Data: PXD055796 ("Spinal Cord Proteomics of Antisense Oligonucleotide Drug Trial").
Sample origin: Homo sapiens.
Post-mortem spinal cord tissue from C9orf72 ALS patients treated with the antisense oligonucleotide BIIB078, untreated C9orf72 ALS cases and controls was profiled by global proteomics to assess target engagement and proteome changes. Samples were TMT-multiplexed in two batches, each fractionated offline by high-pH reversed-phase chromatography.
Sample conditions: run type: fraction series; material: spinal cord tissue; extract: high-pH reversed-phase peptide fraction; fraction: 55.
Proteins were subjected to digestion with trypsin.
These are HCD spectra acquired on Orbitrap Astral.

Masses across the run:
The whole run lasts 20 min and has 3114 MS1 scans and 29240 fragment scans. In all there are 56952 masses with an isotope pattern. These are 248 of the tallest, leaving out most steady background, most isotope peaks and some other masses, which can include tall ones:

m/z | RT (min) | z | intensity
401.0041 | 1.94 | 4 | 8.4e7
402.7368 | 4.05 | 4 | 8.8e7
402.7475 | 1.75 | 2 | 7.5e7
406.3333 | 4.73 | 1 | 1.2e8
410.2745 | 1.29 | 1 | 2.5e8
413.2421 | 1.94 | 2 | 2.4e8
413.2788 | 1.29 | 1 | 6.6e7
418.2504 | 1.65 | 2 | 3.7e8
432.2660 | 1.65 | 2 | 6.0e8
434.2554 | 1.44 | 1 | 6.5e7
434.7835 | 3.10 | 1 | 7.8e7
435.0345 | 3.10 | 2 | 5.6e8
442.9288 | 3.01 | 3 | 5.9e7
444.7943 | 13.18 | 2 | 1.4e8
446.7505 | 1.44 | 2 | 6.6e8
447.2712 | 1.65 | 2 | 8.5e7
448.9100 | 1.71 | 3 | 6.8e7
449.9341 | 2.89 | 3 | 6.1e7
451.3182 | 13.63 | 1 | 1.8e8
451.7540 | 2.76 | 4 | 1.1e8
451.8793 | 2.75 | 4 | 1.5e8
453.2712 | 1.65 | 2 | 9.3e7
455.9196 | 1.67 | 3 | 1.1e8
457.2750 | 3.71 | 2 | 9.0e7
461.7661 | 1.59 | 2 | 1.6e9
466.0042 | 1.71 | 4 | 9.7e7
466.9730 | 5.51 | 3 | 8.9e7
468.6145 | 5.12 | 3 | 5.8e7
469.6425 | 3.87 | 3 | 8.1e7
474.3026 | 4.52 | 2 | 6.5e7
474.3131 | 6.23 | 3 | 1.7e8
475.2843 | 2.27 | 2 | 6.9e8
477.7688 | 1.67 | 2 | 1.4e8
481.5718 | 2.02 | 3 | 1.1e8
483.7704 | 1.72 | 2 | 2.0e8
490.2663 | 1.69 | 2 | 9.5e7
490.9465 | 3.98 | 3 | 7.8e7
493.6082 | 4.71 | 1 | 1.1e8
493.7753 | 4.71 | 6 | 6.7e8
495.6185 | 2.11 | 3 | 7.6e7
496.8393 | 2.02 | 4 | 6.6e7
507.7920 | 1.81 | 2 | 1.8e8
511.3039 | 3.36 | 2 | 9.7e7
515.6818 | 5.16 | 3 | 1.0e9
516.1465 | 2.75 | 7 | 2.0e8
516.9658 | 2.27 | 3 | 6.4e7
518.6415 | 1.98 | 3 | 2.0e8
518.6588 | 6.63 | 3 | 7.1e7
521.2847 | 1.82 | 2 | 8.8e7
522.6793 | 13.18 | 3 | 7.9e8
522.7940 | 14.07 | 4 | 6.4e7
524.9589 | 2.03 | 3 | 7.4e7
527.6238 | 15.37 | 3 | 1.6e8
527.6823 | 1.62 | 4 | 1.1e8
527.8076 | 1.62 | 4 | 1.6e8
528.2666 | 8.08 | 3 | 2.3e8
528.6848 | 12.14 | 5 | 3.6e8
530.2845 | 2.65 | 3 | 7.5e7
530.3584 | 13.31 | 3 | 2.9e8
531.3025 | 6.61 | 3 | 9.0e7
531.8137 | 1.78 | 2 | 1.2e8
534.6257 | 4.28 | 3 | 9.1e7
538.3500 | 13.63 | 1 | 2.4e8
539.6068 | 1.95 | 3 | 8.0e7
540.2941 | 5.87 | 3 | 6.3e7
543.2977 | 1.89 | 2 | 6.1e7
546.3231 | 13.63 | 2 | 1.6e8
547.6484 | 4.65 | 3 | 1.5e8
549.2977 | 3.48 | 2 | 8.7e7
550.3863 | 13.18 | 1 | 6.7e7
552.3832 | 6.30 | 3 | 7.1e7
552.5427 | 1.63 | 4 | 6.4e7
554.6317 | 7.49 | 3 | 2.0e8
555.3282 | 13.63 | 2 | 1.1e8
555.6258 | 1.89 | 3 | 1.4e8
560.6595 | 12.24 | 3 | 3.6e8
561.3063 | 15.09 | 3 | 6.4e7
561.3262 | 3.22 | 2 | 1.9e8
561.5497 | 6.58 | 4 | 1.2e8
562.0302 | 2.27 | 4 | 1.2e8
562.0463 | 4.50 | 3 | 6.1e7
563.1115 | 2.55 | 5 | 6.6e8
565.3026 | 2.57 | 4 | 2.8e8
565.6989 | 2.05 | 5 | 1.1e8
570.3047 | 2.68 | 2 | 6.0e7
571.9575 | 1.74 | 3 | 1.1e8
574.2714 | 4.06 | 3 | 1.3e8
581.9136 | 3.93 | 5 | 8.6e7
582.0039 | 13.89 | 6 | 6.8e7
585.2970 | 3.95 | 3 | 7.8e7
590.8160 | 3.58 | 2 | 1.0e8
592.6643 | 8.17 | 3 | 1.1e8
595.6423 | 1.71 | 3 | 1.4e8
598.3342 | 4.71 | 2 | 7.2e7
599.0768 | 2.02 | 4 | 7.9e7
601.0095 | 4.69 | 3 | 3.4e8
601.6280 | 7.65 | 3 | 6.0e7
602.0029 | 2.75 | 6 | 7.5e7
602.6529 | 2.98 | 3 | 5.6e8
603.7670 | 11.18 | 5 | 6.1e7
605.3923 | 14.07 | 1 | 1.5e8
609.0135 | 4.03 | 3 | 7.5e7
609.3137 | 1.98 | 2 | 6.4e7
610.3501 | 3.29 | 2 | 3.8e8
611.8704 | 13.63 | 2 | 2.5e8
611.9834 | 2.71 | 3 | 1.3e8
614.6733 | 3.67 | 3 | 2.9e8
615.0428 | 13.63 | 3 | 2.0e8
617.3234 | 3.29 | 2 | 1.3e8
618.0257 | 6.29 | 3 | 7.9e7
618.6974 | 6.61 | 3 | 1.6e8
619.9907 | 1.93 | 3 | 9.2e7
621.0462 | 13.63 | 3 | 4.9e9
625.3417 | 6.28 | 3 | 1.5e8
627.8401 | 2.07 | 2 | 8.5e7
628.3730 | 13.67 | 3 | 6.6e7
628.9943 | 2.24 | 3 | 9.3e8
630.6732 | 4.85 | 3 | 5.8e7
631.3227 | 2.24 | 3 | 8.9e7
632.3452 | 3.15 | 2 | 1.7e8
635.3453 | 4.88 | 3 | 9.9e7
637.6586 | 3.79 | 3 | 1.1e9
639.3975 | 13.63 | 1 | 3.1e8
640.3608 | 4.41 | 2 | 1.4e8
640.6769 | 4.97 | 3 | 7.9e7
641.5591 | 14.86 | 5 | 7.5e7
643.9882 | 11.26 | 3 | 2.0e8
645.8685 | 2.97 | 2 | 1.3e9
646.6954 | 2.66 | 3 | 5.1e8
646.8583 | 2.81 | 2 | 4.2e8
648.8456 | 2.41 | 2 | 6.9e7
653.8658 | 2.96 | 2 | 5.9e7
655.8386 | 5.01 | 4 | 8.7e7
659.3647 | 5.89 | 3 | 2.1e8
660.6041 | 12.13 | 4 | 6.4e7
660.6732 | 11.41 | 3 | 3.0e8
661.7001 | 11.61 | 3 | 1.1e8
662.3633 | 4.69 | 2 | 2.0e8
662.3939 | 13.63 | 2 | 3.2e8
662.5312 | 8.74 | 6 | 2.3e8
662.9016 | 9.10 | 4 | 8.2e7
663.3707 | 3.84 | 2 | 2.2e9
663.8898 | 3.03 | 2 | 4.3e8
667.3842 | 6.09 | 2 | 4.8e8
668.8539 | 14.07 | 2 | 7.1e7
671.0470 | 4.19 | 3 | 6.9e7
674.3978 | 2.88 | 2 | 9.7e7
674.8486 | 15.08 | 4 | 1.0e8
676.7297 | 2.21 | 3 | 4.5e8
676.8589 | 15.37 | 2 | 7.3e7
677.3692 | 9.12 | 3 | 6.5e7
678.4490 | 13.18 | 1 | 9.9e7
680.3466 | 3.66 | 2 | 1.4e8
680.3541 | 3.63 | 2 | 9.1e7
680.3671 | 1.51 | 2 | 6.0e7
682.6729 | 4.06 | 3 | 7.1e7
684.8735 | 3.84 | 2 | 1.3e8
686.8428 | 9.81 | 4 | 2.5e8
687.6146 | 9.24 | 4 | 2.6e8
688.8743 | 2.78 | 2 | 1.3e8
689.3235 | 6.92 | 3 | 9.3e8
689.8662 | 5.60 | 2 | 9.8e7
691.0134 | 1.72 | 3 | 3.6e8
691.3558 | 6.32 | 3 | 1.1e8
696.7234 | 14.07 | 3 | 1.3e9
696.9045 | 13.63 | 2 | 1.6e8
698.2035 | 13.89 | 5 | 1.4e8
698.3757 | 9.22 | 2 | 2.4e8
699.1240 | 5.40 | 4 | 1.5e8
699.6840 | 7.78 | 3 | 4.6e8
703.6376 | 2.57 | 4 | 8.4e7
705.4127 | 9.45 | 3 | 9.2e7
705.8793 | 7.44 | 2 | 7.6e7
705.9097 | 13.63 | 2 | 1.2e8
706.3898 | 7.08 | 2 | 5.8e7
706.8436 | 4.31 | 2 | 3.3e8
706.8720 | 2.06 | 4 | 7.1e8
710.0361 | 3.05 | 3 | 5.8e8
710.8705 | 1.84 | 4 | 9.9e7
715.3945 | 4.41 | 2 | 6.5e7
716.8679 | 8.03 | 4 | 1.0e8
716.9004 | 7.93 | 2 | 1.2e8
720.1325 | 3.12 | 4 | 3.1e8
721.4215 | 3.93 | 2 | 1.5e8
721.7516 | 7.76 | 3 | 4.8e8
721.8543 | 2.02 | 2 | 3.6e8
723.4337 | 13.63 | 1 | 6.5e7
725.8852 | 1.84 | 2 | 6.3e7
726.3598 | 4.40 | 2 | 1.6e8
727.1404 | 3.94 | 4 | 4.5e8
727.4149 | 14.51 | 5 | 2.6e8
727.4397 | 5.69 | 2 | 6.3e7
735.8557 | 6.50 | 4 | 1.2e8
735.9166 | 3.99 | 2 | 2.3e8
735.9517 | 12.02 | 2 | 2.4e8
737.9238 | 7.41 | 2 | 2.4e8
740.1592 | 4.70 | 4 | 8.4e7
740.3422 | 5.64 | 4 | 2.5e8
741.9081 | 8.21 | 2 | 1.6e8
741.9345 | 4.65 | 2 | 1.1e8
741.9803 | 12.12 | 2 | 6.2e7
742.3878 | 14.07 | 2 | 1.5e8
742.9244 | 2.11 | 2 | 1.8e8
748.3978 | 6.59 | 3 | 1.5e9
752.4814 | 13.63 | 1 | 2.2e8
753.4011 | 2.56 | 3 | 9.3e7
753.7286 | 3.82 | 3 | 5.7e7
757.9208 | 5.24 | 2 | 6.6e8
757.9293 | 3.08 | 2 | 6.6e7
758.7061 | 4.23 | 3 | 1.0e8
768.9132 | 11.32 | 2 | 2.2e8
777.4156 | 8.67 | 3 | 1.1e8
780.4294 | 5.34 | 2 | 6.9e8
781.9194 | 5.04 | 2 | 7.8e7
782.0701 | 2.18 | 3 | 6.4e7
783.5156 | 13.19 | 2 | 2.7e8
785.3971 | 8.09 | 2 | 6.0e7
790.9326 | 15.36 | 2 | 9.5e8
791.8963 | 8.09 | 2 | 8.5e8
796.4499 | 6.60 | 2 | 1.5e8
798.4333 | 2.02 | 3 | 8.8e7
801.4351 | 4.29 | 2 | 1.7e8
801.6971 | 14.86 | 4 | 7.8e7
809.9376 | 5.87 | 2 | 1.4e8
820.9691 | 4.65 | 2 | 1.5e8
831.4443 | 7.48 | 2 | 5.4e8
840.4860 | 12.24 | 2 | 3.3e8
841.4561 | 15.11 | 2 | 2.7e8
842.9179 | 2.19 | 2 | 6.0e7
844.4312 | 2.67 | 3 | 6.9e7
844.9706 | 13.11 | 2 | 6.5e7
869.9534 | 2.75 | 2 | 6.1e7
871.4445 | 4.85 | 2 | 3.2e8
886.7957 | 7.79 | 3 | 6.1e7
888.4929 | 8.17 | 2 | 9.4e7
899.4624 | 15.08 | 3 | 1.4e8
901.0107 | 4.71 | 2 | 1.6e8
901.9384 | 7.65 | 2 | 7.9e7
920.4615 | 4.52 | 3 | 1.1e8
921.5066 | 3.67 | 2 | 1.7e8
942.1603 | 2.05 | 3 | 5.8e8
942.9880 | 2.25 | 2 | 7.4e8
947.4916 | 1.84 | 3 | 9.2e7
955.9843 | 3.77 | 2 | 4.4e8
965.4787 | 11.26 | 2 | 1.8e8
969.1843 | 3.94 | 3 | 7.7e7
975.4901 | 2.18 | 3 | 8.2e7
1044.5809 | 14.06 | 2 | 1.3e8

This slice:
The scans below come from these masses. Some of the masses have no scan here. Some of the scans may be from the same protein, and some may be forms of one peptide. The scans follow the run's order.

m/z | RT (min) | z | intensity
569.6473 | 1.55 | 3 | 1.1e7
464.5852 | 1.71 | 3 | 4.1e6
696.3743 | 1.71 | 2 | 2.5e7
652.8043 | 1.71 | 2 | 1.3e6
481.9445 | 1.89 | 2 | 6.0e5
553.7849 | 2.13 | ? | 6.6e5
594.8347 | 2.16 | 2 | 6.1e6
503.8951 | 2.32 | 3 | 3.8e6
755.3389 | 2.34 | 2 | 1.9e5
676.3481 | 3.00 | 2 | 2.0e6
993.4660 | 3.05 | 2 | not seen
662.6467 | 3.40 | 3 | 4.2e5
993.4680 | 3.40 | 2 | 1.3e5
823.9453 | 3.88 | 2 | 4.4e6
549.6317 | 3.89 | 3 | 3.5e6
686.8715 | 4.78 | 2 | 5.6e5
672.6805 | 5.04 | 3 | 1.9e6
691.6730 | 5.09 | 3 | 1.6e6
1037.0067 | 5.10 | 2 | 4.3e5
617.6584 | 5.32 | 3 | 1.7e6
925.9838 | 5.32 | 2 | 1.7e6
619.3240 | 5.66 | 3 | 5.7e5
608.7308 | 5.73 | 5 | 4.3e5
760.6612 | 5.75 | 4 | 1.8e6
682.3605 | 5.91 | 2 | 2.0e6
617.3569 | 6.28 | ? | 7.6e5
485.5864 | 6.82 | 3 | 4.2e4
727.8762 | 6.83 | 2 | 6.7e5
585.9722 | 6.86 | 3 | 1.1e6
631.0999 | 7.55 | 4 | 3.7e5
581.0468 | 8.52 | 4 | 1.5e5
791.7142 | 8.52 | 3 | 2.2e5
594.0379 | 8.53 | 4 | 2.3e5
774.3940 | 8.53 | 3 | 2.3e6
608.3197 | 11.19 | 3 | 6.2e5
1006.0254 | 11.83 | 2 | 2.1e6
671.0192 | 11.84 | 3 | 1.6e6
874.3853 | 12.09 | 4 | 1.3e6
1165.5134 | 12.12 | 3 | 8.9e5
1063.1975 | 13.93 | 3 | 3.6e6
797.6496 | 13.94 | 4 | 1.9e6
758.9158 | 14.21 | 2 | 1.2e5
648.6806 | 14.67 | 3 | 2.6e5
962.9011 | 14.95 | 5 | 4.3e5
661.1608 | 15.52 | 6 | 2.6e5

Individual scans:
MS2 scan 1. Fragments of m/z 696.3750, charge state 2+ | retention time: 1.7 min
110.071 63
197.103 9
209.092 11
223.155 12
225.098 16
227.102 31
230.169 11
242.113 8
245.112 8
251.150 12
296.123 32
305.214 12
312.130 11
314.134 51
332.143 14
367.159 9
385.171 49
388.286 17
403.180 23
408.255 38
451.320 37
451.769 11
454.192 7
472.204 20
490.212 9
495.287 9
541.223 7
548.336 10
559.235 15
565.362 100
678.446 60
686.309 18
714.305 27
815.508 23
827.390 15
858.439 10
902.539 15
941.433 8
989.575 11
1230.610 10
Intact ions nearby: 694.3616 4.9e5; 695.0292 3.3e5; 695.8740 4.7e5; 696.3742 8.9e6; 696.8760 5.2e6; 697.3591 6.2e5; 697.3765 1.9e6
Top candidate: (+42.01)-TTSASSHLNK(+304.21)
Estimated probability: 99%
Alternatives: -
Annotation: 110.071 immonium H, 197.103 internal SH-CO, 223.155 internal HL-CO, 225.098 internal SH, 227.102 b2-H2O+, 245.112 b2+, 251.150 internal HL, 305.214 tag ion, 312.130 internal SSH, 314.134 b3-H2O+, 332.143 b3+, 385.171 b4-H2O+, 403.180 b4+, 451.320 y1+, 451.769 y5++, 472.204 b5-H2O+, 490.212 b5+, 495.287 y6++, 548.336 y2-NH3+, 559.235 b6-H2O+, 565.362 y2+, 678.446 y3+, 686.309 a7+, 714.305 b7+, 815.508 y4+, 827.390 b8+, 902.539 y5+, 941.433 b9+, 989.575 y6+

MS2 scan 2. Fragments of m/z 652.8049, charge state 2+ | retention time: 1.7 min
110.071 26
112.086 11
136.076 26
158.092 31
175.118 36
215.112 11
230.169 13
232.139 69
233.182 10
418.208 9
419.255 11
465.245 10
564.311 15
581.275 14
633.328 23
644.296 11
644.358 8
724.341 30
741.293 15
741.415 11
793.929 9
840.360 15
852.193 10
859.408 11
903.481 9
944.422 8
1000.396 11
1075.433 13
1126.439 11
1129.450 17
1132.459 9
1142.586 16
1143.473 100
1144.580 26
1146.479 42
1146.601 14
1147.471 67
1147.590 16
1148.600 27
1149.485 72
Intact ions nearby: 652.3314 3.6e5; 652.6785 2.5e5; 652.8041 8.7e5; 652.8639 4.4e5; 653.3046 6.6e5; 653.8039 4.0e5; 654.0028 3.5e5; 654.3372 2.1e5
Top candidate: (+304.21)-C(+57.02)VC(+57.02)YGEGR
Estimated probability: 99%
Alternatives: -
Annotation: 112.086 immonium R-NH3, 136.076 immonium Y, 158.092 y1-NH3+, 175.118 y1+, 215.112 y2-NH3+, 232.139 y2+, 418.208 y4+, 465.245 b1+, 564.311 b2+, 581.275 y5+, 644.296 parent-NH3++, 724.341 b3+, 741.293 y6+, 840.360 y7+, 944.422 b5+

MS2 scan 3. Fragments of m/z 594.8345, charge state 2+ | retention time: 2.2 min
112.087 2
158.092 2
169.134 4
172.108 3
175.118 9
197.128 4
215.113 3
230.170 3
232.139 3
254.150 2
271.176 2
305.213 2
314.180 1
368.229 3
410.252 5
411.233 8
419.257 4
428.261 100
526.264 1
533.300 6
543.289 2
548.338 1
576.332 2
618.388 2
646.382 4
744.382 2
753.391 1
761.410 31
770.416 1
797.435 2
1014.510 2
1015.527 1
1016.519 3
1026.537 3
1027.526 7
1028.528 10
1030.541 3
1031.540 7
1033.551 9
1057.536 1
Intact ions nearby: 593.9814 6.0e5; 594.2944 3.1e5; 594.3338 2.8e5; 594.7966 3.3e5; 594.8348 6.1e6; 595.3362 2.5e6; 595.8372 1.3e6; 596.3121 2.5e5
Top candidate: (+304.21)-NNIDPVGR
Estimated probability: 99%
Alternatives: -
Annotation: 112.087 immonium R-NH3, 158.092 y1-NH3+, 169.134 internal PV-CO, 175.118 y1+, 197.128 internal PV, 215.113 y2-NH3+, 232.139 y2+, 254.150 internal PVG, 305.213 tag ion, 314.180 y3-NH3+, 410.252 y4-H2O+, 411.233 y4-NH3+, 419.257 b1+, 428.261 y4+, 526.264 y5-NH3+, 533.300 b2+, 543.289 y5+, 618.388 a3+, 646.382 b3+, 744.382 b4-NH3+, 753.391 y7-NH3+, 761.410 b4+, 770.416 y7+

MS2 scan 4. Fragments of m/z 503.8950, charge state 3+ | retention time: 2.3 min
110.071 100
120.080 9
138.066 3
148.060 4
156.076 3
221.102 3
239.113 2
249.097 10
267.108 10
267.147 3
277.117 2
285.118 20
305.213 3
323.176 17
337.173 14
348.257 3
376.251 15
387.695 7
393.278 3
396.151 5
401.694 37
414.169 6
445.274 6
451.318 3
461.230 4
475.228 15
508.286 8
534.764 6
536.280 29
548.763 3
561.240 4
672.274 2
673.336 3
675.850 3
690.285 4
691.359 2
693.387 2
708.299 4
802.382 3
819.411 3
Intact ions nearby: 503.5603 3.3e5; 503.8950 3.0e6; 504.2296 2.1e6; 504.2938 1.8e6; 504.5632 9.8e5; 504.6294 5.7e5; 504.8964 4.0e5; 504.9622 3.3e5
Top candidate: (+304.21)-AC(+57.02)HEFFEHE
Estimated probability: 99%
Alternatives: -
Annotation: 110.071 immonium H, 120.080 immonium F, 148.060 y1+, 267.108 y2-H2O+, 277.117 internal EF, 285.118 y2+, 305.213 tag ion, 337.173 b3++, 348.257 a1+, 376.251 b1+, 396.151 y3-H2O+, 401.694 b4++, 475.228 b5++, 508.286 a2+, 536.280 b2+, 548.763 b6++, 561.240 internal HEFF, 673.336 b3+, 690.285 y5-H2O+, 708.299 y5+, 802.382 b4+

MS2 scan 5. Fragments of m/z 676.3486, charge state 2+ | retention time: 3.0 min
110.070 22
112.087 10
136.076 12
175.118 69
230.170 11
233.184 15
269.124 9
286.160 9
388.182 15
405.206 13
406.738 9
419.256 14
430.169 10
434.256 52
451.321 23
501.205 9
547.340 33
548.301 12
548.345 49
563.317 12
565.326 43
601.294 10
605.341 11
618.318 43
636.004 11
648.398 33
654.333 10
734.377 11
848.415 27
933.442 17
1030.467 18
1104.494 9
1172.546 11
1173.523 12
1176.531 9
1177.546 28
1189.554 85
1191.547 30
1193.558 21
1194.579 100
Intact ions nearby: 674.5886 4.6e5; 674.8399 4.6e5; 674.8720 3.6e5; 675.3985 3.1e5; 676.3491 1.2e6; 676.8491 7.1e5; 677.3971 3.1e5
Top candidate: (+304.21)-NWENVTER
Estimated probability: 99%
Alternatives: -
Annotation: 112.087 immonium R-NH3, 175.118 y1+, 388.182 y3-NH3+, 405.206 y3+, 419.256 b1+, 430.169 internal WEN, 601.294 y5-NH3+, 605.341 b2+, 618.318 y5+, 734.377 b3+, 848.415 b4+, 933.442 y7+

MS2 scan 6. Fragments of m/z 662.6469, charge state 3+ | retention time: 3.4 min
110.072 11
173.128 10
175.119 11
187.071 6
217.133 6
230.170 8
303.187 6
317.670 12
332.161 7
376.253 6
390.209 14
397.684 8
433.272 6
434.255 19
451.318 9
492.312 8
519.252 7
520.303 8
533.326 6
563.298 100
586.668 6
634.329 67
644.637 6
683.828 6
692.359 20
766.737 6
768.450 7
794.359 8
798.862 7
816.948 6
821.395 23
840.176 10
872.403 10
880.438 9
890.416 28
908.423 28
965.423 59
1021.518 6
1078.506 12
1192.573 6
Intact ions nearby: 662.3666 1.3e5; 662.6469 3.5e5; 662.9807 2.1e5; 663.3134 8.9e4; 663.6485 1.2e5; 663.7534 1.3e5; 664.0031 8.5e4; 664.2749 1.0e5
Top candidate: (+304.21)-AGSDGESIGNC(+57.02)PFSQR
Estimated probability: 99%
Alternatives: -
Annotation: 175.119 y1+, 187.071 internal GE, 317.670 y5++, 332.161 internal PFS, 376.253 b1+, 390.209 y3+, 397.684 y6++, 433.272 b2+, 492.312 a3+, 520.303 b3+, 634.329 y5+, 692.359 b5+, 794.359 y6+, 821.395 b6+, 890.416 b7-H2O+, 908.423 b7+, 965.423 y8+, 1021.518 b8+, 1078.506 y9+, 1192.573 b10+

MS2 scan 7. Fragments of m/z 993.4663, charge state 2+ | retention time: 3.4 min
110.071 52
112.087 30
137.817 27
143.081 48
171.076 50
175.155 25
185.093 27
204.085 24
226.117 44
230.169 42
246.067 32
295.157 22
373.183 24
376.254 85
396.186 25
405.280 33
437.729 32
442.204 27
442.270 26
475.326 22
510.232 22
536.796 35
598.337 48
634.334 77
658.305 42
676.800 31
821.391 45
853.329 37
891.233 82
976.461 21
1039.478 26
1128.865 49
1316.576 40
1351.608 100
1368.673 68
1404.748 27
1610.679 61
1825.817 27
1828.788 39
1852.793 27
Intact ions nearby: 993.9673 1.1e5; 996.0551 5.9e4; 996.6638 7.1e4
The same neutral mass as scan 6, in a different charge state and at about the same time. The peaks in common include scan 6's b1+, b6+ and y5+.
Top candidate: (+304.21)-AGSDGESIGNC(+57.02)PFSQR
Estimated probability: 90%
Alternatives: -
Annotation: 112.087 immonium R-NH3, 373.183 y3-NH3+, 376.254 b1+, 405.280 a2+, 634.334 y5+, 821.391 b6+, 1351.608 y12+, 1610.679 y15+

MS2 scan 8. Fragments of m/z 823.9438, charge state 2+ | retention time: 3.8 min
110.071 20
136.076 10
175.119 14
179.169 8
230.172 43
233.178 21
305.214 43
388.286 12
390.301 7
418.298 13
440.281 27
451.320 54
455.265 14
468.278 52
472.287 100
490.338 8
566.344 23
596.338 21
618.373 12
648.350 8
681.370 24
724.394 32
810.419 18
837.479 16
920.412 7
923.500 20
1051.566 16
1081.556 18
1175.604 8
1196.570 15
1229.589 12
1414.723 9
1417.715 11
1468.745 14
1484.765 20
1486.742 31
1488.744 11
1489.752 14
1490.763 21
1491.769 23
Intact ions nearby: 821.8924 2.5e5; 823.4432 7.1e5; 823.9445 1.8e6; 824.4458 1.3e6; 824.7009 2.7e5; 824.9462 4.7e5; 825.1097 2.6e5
Top candidate: (+304.21)-YQQLEDDK(+304.21)
Estimated probability: 99%
Alternatives: -
Annotation: 136.076 immonium Y, 305.214 tag ion, 440.281 a1+, 451.320 y1+, 468.278 b1+, 566.344 y2+, 596.338 b2+, 681.370 y3+, 724.394 b3+, 810.419 y4+, 837.479 b4+, 923.500 y5+, 1051.566 y6+, 1081.556 b6+, 1196.570 b7+

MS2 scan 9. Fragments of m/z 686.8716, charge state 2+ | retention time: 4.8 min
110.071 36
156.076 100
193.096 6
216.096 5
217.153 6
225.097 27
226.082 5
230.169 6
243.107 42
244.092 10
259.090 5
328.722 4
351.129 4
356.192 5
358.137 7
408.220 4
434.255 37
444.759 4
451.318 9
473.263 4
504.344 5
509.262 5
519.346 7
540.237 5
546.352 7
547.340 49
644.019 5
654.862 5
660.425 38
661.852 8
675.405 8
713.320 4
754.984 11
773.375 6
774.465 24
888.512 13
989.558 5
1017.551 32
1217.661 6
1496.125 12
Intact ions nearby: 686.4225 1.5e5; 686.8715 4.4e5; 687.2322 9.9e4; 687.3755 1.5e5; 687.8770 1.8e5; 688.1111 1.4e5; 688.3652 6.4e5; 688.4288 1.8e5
Top candidate: (+304.21)-ELINNELSH
Estimated probability: 99%
Alternatives: -
Annotation: 110.071 immonium H, 156.076 y1+, 216.096 internal NE-CO, 225.097 y2-H2O+, 226.082 internal NE-H2O, 243.107 y2+, 244.092 internal NE, 356.192 y3+, 358.137 internal NNE, 434.255 b1+, 519.346 a2+, 547.340 b2+, 660.425 b3+, 713.320 y6+, 774.465 b4+, 888.512 b5+, 989.558 a6+, 1017.551 b6+, 1217.661 b8+

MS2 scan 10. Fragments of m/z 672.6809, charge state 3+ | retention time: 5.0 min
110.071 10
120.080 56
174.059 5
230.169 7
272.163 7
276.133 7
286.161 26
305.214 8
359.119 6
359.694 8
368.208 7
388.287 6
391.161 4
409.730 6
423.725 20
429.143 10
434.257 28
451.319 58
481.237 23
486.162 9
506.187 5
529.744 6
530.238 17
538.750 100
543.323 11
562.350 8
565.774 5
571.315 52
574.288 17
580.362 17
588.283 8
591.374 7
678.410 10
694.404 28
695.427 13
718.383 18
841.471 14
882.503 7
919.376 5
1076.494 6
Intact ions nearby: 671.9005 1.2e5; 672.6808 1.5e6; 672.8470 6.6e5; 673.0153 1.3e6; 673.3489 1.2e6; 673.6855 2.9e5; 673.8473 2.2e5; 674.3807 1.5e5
Top candidate: (+304.21)-EHFQDDVFNEK(+304.21)
Estimated probability: 99%
Alternatives: -
Annotation: 110.071 immonium H, 120.080 immonium F, 276.133 internal FQ, 286.161 b2++, 305.214 tag ion, 359.119 internal QDD, 359.694 b3++, 391.161 internal FQD, 423.725 b4++, 434.257 b1+, 451.319 y1+, 481.237 b5++, 506.187 internal FQDD, 529.744 b6-H2O++, 530.238 b6-NH3++, 538.750 b6++, 543.323 a2+, 562.350 y2-H2O+, 571.315 b2+, 580.362 y2+, 588.283 b7++, 694.404 y3+, 718.383 b3+, 841.471 y4+, 1076.494 b6+

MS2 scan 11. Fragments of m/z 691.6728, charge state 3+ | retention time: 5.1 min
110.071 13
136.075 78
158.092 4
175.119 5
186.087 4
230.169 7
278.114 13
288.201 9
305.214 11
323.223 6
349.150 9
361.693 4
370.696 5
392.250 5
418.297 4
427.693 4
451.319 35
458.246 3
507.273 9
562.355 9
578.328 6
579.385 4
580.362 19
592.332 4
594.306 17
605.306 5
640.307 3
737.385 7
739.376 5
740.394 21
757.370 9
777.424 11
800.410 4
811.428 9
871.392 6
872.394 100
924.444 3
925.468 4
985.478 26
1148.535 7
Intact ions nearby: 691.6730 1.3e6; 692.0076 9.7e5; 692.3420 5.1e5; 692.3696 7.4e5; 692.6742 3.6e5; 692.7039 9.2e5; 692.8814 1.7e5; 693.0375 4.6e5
Top candidate: (+304.21)-SDSYDIYNAC(+57.02)EK(+304.21)
Estimated probability: 99%
Alternatives: -
Annotation: 136.075 immonium Y, 158.092 internal NA-CO, 186.087 internal NA, 278.114 internal YN, 305.214 tag ion, 349.150 internal YNA, 361.693 y3-H2O++, 370.696 y3++, 392.250 b1+, 451.319 y1+, 507.273 b2+, 562.355 y2-H2O+, 580.362 y2+, 594.306 b3+, 740.394 y3+, 757.370 b4+, 811.428 y4+, 872.394 b5+, 925.468 y5+, 985.478 b6+, 1148.535 b7+

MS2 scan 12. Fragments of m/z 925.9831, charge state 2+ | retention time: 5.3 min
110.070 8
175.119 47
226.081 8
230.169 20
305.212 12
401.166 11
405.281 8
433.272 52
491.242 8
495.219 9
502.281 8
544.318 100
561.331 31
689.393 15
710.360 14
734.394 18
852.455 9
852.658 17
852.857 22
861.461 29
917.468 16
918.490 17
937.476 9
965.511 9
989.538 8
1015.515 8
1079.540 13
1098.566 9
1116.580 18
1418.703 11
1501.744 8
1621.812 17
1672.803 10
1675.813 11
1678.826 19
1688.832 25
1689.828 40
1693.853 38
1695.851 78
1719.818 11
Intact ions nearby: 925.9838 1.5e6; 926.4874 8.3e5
Top candidate: (+304.21)-QQQFENLDQQLR
Estimated probability: 99%
Alternatives: -
Annotation: 175.119 y1+, 305.212 tag ion, 405.281 a1+, 433.272 b1+, 544.318 y4+, 561.331 b2+, 689.393 b3+, 917.468 parent-NH3++, 965.511 b5+, 1015.515 y8+, 1079.540 b6+, 1418.703 y11+

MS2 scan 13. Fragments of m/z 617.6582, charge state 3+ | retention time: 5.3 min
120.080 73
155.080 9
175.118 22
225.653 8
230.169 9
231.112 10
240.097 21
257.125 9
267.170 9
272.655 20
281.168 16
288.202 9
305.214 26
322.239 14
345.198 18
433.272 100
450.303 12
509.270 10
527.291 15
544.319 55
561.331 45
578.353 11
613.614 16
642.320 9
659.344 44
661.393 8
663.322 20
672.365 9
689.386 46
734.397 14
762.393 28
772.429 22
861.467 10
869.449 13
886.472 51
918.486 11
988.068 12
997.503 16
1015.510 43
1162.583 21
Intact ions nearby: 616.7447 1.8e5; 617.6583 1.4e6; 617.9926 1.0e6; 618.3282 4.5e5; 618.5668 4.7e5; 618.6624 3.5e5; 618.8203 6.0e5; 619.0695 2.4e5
Same neutral mass as scan 12, at another charge and at about the same time. Shared peaks include that scan's b1+, b2+, b3+, y1+, y4+ and y8+.
Top candidate: (+304.21)-QQQFENLDQQLR
Estimated probability: 99%
Alternatives: -
Annotation: 120.080 immonium F, 175.118 y1+, 257.125 internal QQ, 288.202 y2+, 305.214 tag ion, 433.272 b1+, 527.291 y4-NH3+, 544.319 y4+, 561.331 b2+, 642.320 y5-NH3+, 659.344 y5+, 661.393 a3+, 672.365 b3-NH3+, 689.386 b3+, 772.429 y6+, 869.449 y7-NH3+, 886.472 y7+, 997.503 y8-H2O+, 1015.510 y8+, 1162.583 y9+

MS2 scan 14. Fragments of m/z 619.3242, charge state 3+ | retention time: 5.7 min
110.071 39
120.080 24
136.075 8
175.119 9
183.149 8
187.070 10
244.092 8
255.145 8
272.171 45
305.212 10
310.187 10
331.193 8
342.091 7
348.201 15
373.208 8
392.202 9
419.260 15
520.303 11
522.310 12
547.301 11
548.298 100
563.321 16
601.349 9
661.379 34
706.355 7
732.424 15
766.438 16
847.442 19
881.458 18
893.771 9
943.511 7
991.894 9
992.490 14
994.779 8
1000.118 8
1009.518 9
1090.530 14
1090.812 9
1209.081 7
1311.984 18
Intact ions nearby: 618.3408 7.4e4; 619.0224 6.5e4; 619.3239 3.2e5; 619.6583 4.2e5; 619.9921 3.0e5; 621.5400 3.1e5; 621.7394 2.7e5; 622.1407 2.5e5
Top candidate: (+304.21)-NELADQDFPLHPR
Estimated probability: 99%
Alternatives: -
Annotation: 110.071 immonium H, 120.080 immonium F, 175.119 y1+, 187.070 internal AD, 244.092 internal DQ, 255.145 y2-NH3+, 272.171 y2+, 305.212 tag ion, 310.187 y5++, 348.201 internal PLH, 392.202 y3-NH3+, 419.260 b1+, 520.303 a2+, 522.310 y4+, 548.298 b2+, 661.379 b3+, 732.424 b4+, 766.438 y6+, 847.442 b5+, 881.458 y7+, 992.490 y8-NH3+, 1009.518 y8+, 1090.530 b7+

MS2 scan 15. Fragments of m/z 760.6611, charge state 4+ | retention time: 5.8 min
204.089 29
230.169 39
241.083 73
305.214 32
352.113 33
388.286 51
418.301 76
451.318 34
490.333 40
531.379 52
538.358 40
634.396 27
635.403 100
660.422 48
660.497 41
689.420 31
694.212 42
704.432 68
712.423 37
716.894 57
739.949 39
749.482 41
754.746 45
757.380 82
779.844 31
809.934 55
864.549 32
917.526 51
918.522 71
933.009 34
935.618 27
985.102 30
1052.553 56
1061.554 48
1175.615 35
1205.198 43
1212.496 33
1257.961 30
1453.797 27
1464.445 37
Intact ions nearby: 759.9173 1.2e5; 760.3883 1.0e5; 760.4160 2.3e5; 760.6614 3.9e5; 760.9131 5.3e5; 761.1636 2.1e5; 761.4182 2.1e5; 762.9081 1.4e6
Top candidate: (+304.21)-ILEQEEEEEQAGK(+304.21)PGEPSK(+304.21)
Estimated probability: 99%
Alternatives: -
Annotation: 305.214 tag ion, 418.301 b1+, 451.318 y1+, 490.333 internal GK(+304.21), 531.379 b2+, 538.358 y2+, 635.403 y3+, 660.422 b3+, 704.432 y8++, 739.949 y9++, 917.526 b5+, 918.522 y6+, 933.009 y12++, 1052.553 b13-H2O++, 1061.554 b13++, 1175.615 b7+

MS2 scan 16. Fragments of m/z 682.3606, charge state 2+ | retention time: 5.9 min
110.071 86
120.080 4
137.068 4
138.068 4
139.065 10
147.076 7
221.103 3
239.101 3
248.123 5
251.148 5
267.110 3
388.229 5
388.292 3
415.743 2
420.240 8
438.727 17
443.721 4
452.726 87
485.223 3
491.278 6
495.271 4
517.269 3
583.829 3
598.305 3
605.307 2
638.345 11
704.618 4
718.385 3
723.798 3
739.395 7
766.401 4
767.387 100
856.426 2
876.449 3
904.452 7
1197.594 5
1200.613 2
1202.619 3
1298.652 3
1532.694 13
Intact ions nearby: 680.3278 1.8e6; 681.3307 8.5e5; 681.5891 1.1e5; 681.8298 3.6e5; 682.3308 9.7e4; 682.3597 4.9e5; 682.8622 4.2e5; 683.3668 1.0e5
Top candidate: (+304.21)-DAFEHIVTQ
Estimated probability: 99%
Alternatives: -
Annotation: 110.071 immonium H, 120.080 immonium F, 147.076 y1+, 248.123 y2+, 251.148 internal HI, 267.110 internal EH, 420.240 b1+, 443.721 b5-H2O++, 452.726 b5++, 491.278 b2+, 638.345 b3+, 739.395 a4+, 767.387 b4+, 876.449 a5+, 904.452 b5+

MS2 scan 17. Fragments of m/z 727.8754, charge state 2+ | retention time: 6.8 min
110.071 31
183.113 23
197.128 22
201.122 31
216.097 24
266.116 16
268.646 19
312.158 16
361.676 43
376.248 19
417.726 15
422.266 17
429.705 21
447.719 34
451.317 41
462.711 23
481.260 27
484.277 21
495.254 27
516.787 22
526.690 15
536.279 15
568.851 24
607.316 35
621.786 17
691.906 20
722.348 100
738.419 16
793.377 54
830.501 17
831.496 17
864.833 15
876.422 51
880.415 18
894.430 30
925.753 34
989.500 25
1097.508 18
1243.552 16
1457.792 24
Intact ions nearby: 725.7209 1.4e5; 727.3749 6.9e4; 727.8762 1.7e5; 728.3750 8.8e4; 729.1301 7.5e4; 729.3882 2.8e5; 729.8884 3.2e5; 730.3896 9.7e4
Top candidate: (+304.21)-AC(+57.02)ADATLSQIT
Estimated probability: 99%
Alternatives: -
Annotation: 376.248 b1+, 536.279 b2+, 607.316 b3+, 722.348 b4+, 793.377 b5+, 876.422 b6-H2O+, 894.430 b6+, 989.500 b7-H2O+

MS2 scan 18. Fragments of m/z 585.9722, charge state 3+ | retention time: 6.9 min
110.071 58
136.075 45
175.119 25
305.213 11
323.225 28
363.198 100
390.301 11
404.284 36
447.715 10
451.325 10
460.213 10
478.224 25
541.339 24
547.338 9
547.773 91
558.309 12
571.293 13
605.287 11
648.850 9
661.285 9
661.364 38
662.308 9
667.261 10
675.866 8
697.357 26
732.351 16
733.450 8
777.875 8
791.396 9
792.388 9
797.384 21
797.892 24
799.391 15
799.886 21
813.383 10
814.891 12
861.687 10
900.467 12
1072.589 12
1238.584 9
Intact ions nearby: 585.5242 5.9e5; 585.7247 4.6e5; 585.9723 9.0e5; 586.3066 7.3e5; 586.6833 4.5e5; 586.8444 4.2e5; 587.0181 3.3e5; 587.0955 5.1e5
Top candidate: unknown

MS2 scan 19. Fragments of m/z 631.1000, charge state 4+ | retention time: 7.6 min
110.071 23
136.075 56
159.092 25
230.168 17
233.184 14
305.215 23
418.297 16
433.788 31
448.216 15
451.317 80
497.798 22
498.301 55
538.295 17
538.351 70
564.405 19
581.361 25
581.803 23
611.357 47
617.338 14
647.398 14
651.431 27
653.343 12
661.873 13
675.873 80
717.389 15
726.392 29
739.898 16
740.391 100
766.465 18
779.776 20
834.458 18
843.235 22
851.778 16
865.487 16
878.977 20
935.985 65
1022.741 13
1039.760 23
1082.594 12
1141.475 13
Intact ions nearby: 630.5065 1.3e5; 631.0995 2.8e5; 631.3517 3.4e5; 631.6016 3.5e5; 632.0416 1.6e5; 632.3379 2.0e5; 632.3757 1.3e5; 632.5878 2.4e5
Top candidate: (+304.21)-EK(+304.21)EPEEELYDLSK(+304.21)
Estimated probability: 99%
Alternatives: -
Annotation: 136.075 immonium Y, 305.215 tag ion, 433.788 b2++, 451.317 y1+, 498.301 b3++, 538.351 y2+, 611.357 b5++, 651.431 y3+, 675.873 b6++, 740.391 b7++, 766.465 y4+, 935.985 b10++

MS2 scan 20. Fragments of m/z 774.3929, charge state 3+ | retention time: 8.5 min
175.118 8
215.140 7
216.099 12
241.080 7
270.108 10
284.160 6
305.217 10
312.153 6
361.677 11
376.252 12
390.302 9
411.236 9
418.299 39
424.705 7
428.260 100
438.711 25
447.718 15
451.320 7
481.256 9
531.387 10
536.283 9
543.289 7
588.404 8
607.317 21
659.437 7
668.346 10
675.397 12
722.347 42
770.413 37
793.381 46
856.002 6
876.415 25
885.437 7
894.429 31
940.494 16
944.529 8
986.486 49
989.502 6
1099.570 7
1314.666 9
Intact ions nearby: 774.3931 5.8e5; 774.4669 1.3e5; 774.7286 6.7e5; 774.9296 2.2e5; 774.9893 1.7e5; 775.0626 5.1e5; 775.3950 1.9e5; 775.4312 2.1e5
Against scan 17, this peptide measures about 866.42 Da heavier. The peaks in common include scan 17's b1+, b2+, b3+, b4+, b5+ and b6+.
Top candidate: (+304.21)-AC(+57.02)ADATLSQITN(+0.98)NIDPVGR
Estimated probability: 98%
Alternatives: -
Annotation: 175.118 y1+, 215.140 internal TL, 216.099 internal SQ, 312.153 internal DPV, 376.252 b1+, 411.236 y4-NH3+, 428.260 y4+, 536.283 b2+, 543.289 y5+, 607.317 b3+, 722.347 b4+, 770.413 y7+, 793.381 b5+, 876.415 b6-H2O+, 885.437 y8+, 894.429 b6+, 986.486 y9+, 989.502 b7-H2O+, 1099.570 y10+, 1314.666 y12+

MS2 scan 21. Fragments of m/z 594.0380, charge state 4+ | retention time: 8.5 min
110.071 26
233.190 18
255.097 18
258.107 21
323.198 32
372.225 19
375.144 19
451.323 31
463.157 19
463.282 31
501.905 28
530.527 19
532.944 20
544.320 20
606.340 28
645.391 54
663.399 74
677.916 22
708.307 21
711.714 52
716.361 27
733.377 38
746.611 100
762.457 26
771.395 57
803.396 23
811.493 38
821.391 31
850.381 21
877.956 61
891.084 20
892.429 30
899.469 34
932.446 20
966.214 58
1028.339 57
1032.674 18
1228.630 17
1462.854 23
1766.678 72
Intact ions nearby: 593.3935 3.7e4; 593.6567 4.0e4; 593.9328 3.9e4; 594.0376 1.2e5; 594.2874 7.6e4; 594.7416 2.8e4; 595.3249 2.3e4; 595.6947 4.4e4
Top candidate: (+304.21)-GTLSVMEDSAQEIATC(+57.02)NSR
Estimated probability: 90%
Alternatives: -
Annotation: 463.282 b2+, 645.391 b4-H2O+, 663.399 b4+, 708.307 y6+, 821.391 y7+

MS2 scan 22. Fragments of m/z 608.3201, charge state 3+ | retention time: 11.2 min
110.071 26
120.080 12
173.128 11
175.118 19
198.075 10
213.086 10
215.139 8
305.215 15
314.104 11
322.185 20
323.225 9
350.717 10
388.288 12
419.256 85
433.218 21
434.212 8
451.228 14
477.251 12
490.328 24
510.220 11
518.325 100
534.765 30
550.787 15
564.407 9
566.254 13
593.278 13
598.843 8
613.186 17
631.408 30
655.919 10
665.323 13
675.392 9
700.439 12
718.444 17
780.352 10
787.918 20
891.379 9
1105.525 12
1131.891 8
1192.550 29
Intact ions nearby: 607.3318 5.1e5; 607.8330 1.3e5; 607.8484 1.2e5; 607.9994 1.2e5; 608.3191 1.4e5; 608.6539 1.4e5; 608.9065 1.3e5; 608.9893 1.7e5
Top candidate: (+304.21)-NVISLTE(-18.01)DVDEFR
Estimated probability: 40%
Alternatives: (+304.21)-NVISLT(-18.01)EDVDEFR (prob. 35%); (+304.21)-NVIS(-18.01)LTEDVDEFR (prob. 10%)
Annotation (top candidate): 120.080 immonium F, 175.118 y1+, 213.086 internal TE(-18.01), 215.139 internal LT, 305.215 tag ion, 322.185 y2+, 419.256 b1+, 433.218 y3-H2O+, 451.228 y3+, 490.328 a2+, 518.325 b2+, 566.254 y4+, 631.408 b3+, 665.323 y5+, 700.439 b4-H2O+, 718.444 b4+, 780.352 y6+, 891.379 y7+, 1105.525 y9+, 1192.550 y10+

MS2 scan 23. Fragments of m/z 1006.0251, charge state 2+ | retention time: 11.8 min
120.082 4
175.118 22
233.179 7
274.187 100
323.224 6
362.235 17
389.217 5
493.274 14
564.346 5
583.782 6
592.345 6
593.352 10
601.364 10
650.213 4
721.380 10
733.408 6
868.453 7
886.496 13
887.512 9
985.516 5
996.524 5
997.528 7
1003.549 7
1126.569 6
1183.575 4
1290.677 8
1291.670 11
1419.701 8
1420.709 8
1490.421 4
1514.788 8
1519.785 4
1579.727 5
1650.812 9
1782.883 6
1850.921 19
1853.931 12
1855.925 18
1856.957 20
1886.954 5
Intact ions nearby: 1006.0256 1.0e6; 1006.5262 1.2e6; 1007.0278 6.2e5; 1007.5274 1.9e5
Top candidate: (+304.21)-GMVEFQEGVELVDVR
Estimated probability: 99%
Alternatives: -
Annotation: 120.082 immonium F, 175.118 y1+, 274.187 y2+, 362.235 b1+, 389.217 y3+, 493.274 b2+, 564.346 a3+, 592.345 b3+, 601.364 y5+, 721.380 b4+, 868.453 b5+, 886.496 y8+, 996.524 b6+, 997.528 parent-NH3++, 1126.569 y10-NH3+, 1290.677 y11+, 1291.670 y11+ iso1, 1419.701 y12+, 1420.709 y12+ iso1

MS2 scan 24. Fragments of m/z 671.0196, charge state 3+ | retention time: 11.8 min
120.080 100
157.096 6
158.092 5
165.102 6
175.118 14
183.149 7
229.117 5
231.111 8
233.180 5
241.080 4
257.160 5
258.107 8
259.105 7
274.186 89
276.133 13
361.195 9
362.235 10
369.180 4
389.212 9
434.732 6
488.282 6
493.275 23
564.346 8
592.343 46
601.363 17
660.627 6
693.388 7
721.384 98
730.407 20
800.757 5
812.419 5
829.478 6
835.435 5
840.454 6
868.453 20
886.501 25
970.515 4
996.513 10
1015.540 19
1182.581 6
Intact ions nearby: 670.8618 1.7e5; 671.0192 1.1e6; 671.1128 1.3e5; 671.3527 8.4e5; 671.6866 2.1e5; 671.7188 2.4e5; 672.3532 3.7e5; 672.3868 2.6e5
Same neutral mass as scan 23, in a different charge state and at about the same time. Recurring here: that scan's b4+, b5+, b6+, y1+, y2+, y3+, y5+ and y8+.
Top candidate: (+304.21)-GMVEFQEGVELVDVR
Estimated probability: 99%
Alternatives: -
Annotation: 120.080 immonium F, 157.096 internal GV, 158.092 y1-NH3+, 175.118 y1+, 229.117 internal VE, 257.160 y2-NH3+, 258.107 internal QE, 274.186 y2+, 276.133 internal FQ, 362.235 b1+, 389.212 y3+, 488.282 y4+, 493.275 b2+, 564.346 a3+, 592.343 b3+, 601.363 y5+, 693.388 a4+, 721.384 b4+, 730.407 y6+, 829.478 y7+, 840.454 a5+, 868.453 b5+, 886.501 y8+, 996.513 b6+, 1015.540 y9+, 1182.581 b8+

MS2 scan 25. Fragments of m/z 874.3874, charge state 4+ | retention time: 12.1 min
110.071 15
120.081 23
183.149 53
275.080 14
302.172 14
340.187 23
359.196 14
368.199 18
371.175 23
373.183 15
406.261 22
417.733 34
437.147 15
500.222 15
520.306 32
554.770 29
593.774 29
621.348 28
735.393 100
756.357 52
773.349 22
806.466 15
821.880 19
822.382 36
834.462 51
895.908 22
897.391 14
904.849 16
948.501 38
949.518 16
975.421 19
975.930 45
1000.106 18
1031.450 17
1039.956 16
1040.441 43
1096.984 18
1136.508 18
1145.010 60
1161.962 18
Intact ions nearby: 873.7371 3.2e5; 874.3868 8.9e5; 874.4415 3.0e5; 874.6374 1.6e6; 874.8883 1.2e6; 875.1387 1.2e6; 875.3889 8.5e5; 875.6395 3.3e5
Top candidate: (+304.21)-TNTNVNC(+57.02)PIEC(+57.02)FMPLDVQADREDS(+79.97)RE
Estimated probability: 95%
Alternatives: -
Annotation: 120.081 immonium F, 275.080 internal NC(+57.02), 340.187 internal PIE, 371.175 internal C(+57.02)PI, 373.183 y3-H3PO4+, 406.261 b1+, 437.147 internal EC(+57.02)F, 520.306 b2+, 593.774 y10-H3PO4++, 621.348 b3+, 735.393 b4+, 756.357 y13-H3PO4++, 773.349 y6-H3PO4+, 806.466 a5+, 821.880 y14-H3PO4++, 822.382 y14-H3PO4++ iso1, 834.462 b5+, 948.501 b6+, 975.421 y16-H3PO4++, 975.930 y16-H3PO4++ iso1, 1039.956 y17-H3PO4++, 1145.010 y19-H3PO4++

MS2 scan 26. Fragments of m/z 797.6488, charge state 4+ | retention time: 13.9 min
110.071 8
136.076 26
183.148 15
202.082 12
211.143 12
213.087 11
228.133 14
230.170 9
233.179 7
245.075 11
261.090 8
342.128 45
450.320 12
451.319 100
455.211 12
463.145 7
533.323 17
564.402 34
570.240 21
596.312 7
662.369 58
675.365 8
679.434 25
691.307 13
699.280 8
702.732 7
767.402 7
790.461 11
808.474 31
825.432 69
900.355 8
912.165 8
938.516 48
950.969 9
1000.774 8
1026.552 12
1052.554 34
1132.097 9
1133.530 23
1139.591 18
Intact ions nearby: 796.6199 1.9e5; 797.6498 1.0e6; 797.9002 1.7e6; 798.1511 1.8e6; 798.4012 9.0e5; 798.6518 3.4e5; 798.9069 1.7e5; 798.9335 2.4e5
Top candidate: (+304.21)-LDEYLNSPLPDEIDENSMEDIK(+304.21)
Estimated probability: 99%
Alternatives: -
Annotation: 136.076 immonium Y, 183.148 internal PL-CO, 202.082 internal NS, 211.143 internal PL, 213.087 internal PD, 228.133 internal LN, 245.075 internal DE, 261.090 internal ME, 342.128 internal PDE, 451.319 y1+, 455.211 internal LPDE, 533.323 b2+, 564.402 y2+, 570.240 internal PDEID, 662.369 b3+, 679.434 y3+, 699.280 internal PDEIDE, 790.461 y4-H2O+, 808.474 y4+, 825.432 b4+, 938.516 b5+, 1026.552 y6+, 1052.554 b6+, 1139.591 b7+

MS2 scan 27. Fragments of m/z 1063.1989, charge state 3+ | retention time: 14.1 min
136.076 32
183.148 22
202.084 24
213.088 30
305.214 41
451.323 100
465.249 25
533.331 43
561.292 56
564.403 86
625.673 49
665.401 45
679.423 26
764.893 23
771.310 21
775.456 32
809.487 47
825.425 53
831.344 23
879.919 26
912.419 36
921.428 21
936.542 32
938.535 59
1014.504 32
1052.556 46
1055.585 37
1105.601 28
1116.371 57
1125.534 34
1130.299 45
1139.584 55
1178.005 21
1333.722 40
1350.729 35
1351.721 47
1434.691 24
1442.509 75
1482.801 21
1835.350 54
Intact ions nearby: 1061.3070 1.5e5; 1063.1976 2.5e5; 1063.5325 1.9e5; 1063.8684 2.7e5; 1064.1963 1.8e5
The same neutral mass as scan 26, in a different charge state and at about the same time. Recurring here: scan 26's b2+, b4+, b6+, b7+, y1+, y2+ and y3+.
Top candidate: (+304.21)-LDEYLNSPLPDEIDENSMEDIK(+304.21)
Estimated probability: 90%
Alternatives: -
Annotation: 136.076 immonium Y, 305.214 tag ion, 451.323 y1+, 533.331 b2+, 564.403 y2+, 679.423 y3+, 825.425 b4+, 1052.556 b6+, 1125.534 y17++, 1139.584 b7+

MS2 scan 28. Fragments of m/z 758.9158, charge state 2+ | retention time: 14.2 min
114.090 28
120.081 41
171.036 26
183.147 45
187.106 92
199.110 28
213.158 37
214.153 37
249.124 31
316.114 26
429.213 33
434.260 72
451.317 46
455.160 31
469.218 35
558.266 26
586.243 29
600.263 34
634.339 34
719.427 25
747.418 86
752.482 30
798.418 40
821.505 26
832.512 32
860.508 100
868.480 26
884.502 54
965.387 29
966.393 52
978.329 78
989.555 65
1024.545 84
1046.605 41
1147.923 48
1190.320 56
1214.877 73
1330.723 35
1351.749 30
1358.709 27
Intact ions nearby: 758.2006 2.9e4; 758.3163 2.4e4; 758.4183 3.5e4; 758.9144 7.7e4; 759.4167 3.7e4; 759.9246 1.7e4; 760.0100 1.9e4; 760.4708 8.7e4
Top candidate: (+304.21)-EAELLEPLMPA
Estimated probability: 99%
Alternatives: -
Annotation: 187.106 y2+, 434.260 b1+, 634.339 b3+, 719.427 a4+, 747.418 b4+, 832.512 a5+, 860.508 b5+, 989.555 b6+, 1330.723 b9+

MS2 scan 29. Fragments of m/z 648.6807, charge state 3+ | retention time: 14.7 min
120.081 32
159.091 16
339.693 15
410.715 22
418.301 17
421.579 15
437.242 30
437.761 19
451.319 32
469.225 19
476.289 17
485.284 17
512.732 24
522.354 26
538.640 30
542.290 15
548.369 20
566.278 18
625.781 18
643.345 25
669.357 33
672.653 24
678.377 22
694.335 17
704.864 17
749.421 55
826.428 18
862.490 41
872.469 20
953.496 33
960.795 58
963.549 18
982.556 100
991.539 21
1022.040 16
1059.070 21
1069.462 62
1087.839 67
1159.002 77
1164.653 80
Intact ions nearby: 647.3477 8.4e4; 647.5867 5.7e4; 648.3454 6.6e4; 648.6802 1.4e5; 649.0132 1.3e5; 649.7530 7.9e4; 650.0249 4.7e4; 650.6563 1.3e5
Top candidate: (+304.21)-LMEALEPPLEEQQI
Estimated probability: 90%
Alternatives: -
Annotation: 418.301 b1+, 678.377 b3+, 749.421 b4+, 862.490 b5+, 953.496 y8+, 963.549 a6+, 991.539 b6+

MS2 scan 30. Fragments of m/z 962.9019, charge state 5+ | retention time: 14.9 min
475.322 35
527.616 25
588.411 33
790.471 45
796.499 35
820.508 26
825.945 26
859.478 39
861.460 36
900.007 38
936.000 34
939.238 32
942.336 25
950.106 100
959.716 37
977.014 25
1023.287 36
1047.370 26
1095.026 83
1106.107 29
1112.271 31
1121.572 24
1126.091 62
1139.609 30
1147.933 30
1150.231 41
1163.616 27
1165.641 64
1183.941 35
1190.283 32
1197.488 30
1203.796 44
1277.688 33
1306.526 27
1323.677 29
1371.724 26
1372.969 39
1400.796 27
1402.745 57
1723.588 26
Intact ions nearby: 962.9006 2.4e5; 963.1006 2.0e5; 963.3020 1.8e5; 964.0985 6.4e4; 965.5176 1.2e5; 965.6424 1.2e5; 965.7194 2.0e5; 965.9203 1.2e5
Top candidate: (+304.21)-GLLSDSMTDVPVDTGVAARTPAVEGLTEAEEEELRAELTK(+304.21) as its M+2 isotope
Estimated probability: 60%
Alternatives: -
Annotation: 475.322 b2+, 588.411 b3+, 790.471 b5+, 825.945 y11++, 859.478 b6-H2O+, 861.460 y12++, 1126.091 y17++, 1323.677 b10+, 1402.745 b11-H2O+

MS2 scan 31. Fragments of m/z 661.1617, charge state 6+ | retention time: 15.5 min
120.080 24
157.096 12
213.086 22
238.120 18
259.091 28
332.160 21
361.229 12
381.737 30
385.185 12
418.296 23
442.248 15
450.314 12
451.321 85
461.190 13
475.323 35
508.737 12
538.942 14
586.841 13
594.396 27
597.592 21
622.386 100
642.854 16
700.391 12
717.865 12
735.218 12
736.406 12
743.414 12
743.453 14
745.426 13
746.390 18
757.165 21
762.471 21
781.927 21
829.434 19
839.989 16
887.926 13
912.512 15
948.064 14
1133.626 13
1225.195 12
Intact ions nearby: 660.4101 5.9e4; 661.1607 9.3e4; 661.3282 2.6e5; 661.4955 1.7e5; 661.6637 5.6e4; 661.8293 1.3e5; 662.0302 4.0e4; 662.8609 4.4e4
Top candidate: (+304.21)-IGFPETTEEELEEIASENSDC(+57.02)IFPSAPDVK(+304.21)
Estimated probability: 60%
Alternatives: -
Annotation: 120.080 immonium F, 213.086 internal PD, 259.091 internal EE, 332.160 internal FPS, 381.737 y4++, 418.296 b1+, 451.321 y1+, 461.190 internal ETTE, 475.323 b2+, 594.396 a3+, 622.386 b3+, 762.471 y4+

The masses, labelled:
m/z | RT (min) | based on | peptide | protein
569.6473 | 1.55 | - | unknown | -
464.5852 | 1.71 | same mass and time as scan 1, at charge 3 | (+42.01)-TTSASSHLNK(+304.21) | GLUL
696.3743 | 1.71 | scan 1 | (+42.01)-TTSASSHLNK(+304.21) | GLUL
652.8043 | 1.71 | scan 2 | (+304.21)-C(+57.02)VC(+57.02)YGEGR | ITGB4
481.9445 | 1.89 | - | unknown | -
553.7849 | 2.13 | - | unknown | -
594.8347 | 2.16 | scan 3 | (+304.21)-NNIDPVGR | GNB1
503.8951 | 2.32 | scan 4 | (+304.21)-AC(+57.02)HEFFEHE | S100B
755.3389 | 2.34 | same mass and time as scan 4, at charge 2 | (+304.21)-AC(+57.02)HEFFEHE | S100B
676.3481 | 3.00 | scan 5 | (+304.21)-NWENVTER | SOD2
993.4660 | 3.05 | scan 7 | (+304.21)-AGSDGESIGNC(+57.02)PFSQR | CLIC4
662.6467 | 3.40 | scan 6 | (+304.21)-AGSDGESIGNC(+57.02)PFSQR | CLIC4
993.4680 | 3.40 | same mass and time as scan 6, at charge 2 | (+304.21)-AGSDGESIGNC(+57.02)PFSQR | CLIC4
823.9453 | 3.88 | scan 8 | (+304.21)-YQQLEDDK(+304.21) | EPB41L3
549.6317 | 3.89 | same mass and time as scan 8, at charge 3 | (+304.21)-YQQLEDDK(+304.21) | EPB41L3
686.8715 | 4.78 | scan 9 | (+304.21)-ELINNELSH | S100B
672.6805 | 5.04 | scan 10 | (+304.21)-EHFQDDVFNEK(+304.21) | NAMPT
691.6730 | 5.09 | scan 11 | (+304.21)-SDSYDIYNAC(+57.02)EK(+304.21) | NAMPT
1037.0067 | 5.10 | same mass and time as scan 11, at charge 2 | (+304.21)-SDSYDIYNAC(+57.02)EK(+304.21) | NAMPT
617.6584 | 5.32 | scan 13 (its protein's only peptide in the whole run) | (+304.21)-QQQFENLDQQLR | SNX2 (rests on one peptide)
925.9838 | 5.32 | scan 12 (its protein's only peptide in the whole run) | (+304.21)-QQQFENLDQQLR | SNX2 (rests on one peptide)
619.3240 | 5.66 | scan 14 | (+304.21)-NELADQDFPLHPR | TRIM2
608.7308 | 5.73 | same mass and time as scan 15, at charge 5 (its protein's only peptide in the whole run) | (+304.21)-ILEQEEEEEQAGK(+304.21)PGEPSK(+304.21) | SRRT (rests on one peptide)
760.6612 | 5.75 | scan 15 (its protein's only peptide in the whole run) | (+304.21)-ILEQEEEEEQAGK(+304.21)PGEPSK(+304.21) | SRRT (rests on one peptide)
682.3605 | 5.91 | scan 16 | (+304.21)-DAFEHIVTQ | NAMPT
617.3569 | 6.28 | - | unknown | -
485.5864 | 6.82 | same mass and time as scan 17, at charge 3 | (+304.21)-AC(+57.02)ADATLSQIT | GNB1
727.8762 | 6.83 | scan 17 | (+304.21)-AC(+57.02)ADATLSQIT | GNB1
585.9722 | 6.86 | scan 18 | unknown | -
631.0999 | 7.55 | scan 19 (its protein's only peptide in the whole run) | (+304.21)-EK(+304.21)EPEEELYDLSK(+304.21) | FERMT3 (rests on one peptide)
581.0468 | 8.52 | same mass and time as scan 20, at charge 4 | (+304.21)-AC(+57.02)ADATLSQITN(+0.98)NIDPVGR | GNB1
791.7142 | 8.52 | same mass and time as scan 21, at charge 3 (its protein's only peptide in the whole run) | (+304.21)-GTLSVMEDSAQEIATC(+57.02)NSR | BCAM (rests on one peptide)
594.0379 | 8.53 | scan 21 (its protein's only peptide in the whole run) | (+304.21)-GTLSVMEDSAQEIATC(+57.02)NSR | BCAM (rests on one peptide)
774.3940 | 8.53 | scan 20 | (+304.21)-AC(+57.02)ADATLSQITN(+0.98)NIDPVGR | GNB1
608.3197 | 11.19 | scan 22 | (+304.21)-NVISLTE(-18.01)DVDEFR (site uncertain) | ITGB4
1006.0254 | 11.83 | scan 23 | (+304.21)-GMVEFQEGVELVDVR | ITGB4
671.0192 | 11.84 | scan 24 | (+304.21)-GMVEFQEGVELVDVR | ITGB4
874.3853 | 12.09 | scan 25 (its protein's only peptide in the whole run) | (+304.21)-TNTNVNC(+57.02)PIEC(+57.02)FMPLDVQADREDS(+79.97)RE | FN1 (rests on one peptide)
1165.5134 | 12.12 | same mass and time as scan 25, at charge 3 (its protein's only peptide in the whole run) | (+304.21)-TNTNVNC(+57.02)PIEC(+57.02)FMPLDVQADREDS(+79.97)RE | FN1 (rests on one peptide)
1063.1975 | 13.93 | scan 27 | (+304.21)-LDEYLNSPLPDEIDENSMEDIK(+304.21) | CLIC4
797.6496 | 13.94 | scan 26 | (+304.21)-LDEYLNSPLPDEIDENSMEDIK(+304.21) | CLIC4
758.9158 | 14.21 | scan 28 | (+304.21)-EAELLEPLMPA | COPB1
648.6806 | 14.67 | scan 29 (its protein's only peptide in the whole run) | (+304.21)-LMEALEPPLEEQQI | CHAMP1 (rests on one peptide)
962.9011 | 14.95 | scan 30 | (+304.21)-GLLSDSMTDVPVDTGVAARTPAVEGLTEAEEEELRAELTK(+304.21) as its M+2 isotope (uncertain) | TPD52L2, if the peptide is right
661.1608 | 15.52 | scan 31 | (+304.21)-IGFPETTEEELEEIASENSDC(+57.02)IFPSAPDVK(+304.21) (uncertain) | STRAP, if the peptide is right

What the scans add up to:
- Scans 2, 22, 23 and 24: 3 peptides of Integrin beta-4 (ITGB4, P16144). These scans cover residues 205-217, 523-530 and 931-945 of its 1822 residues.
- Scans 3, 17 and 20: 3 peptides of Guanine nucleotide-binding protein G(I)/G(S)/G(T) subunit beta-1 (GNB1, P62873). These scans cover residues 24-42 of its 340 residues.
- Scans 4 and 9: 2 peptides of Protein S100-B (S100B, P04271). These scans cover residues 35-43 and 84-92 of its 92 residues.
- Scans 6, 7, 26 and 27: 2 peptides of Chloride intracellular channel protein 4 (CLIC4, Q9Y696). These scans cover residues 25-40 and 151-172 of its 253 residues.
- Scans 10, 11 and 16: 3 peptides of Nicotinamide phosphoribosyltransferase (NAMPT, P43490). These scans cover residues 89-99, 260-268 and 278-289 of its 491 residues.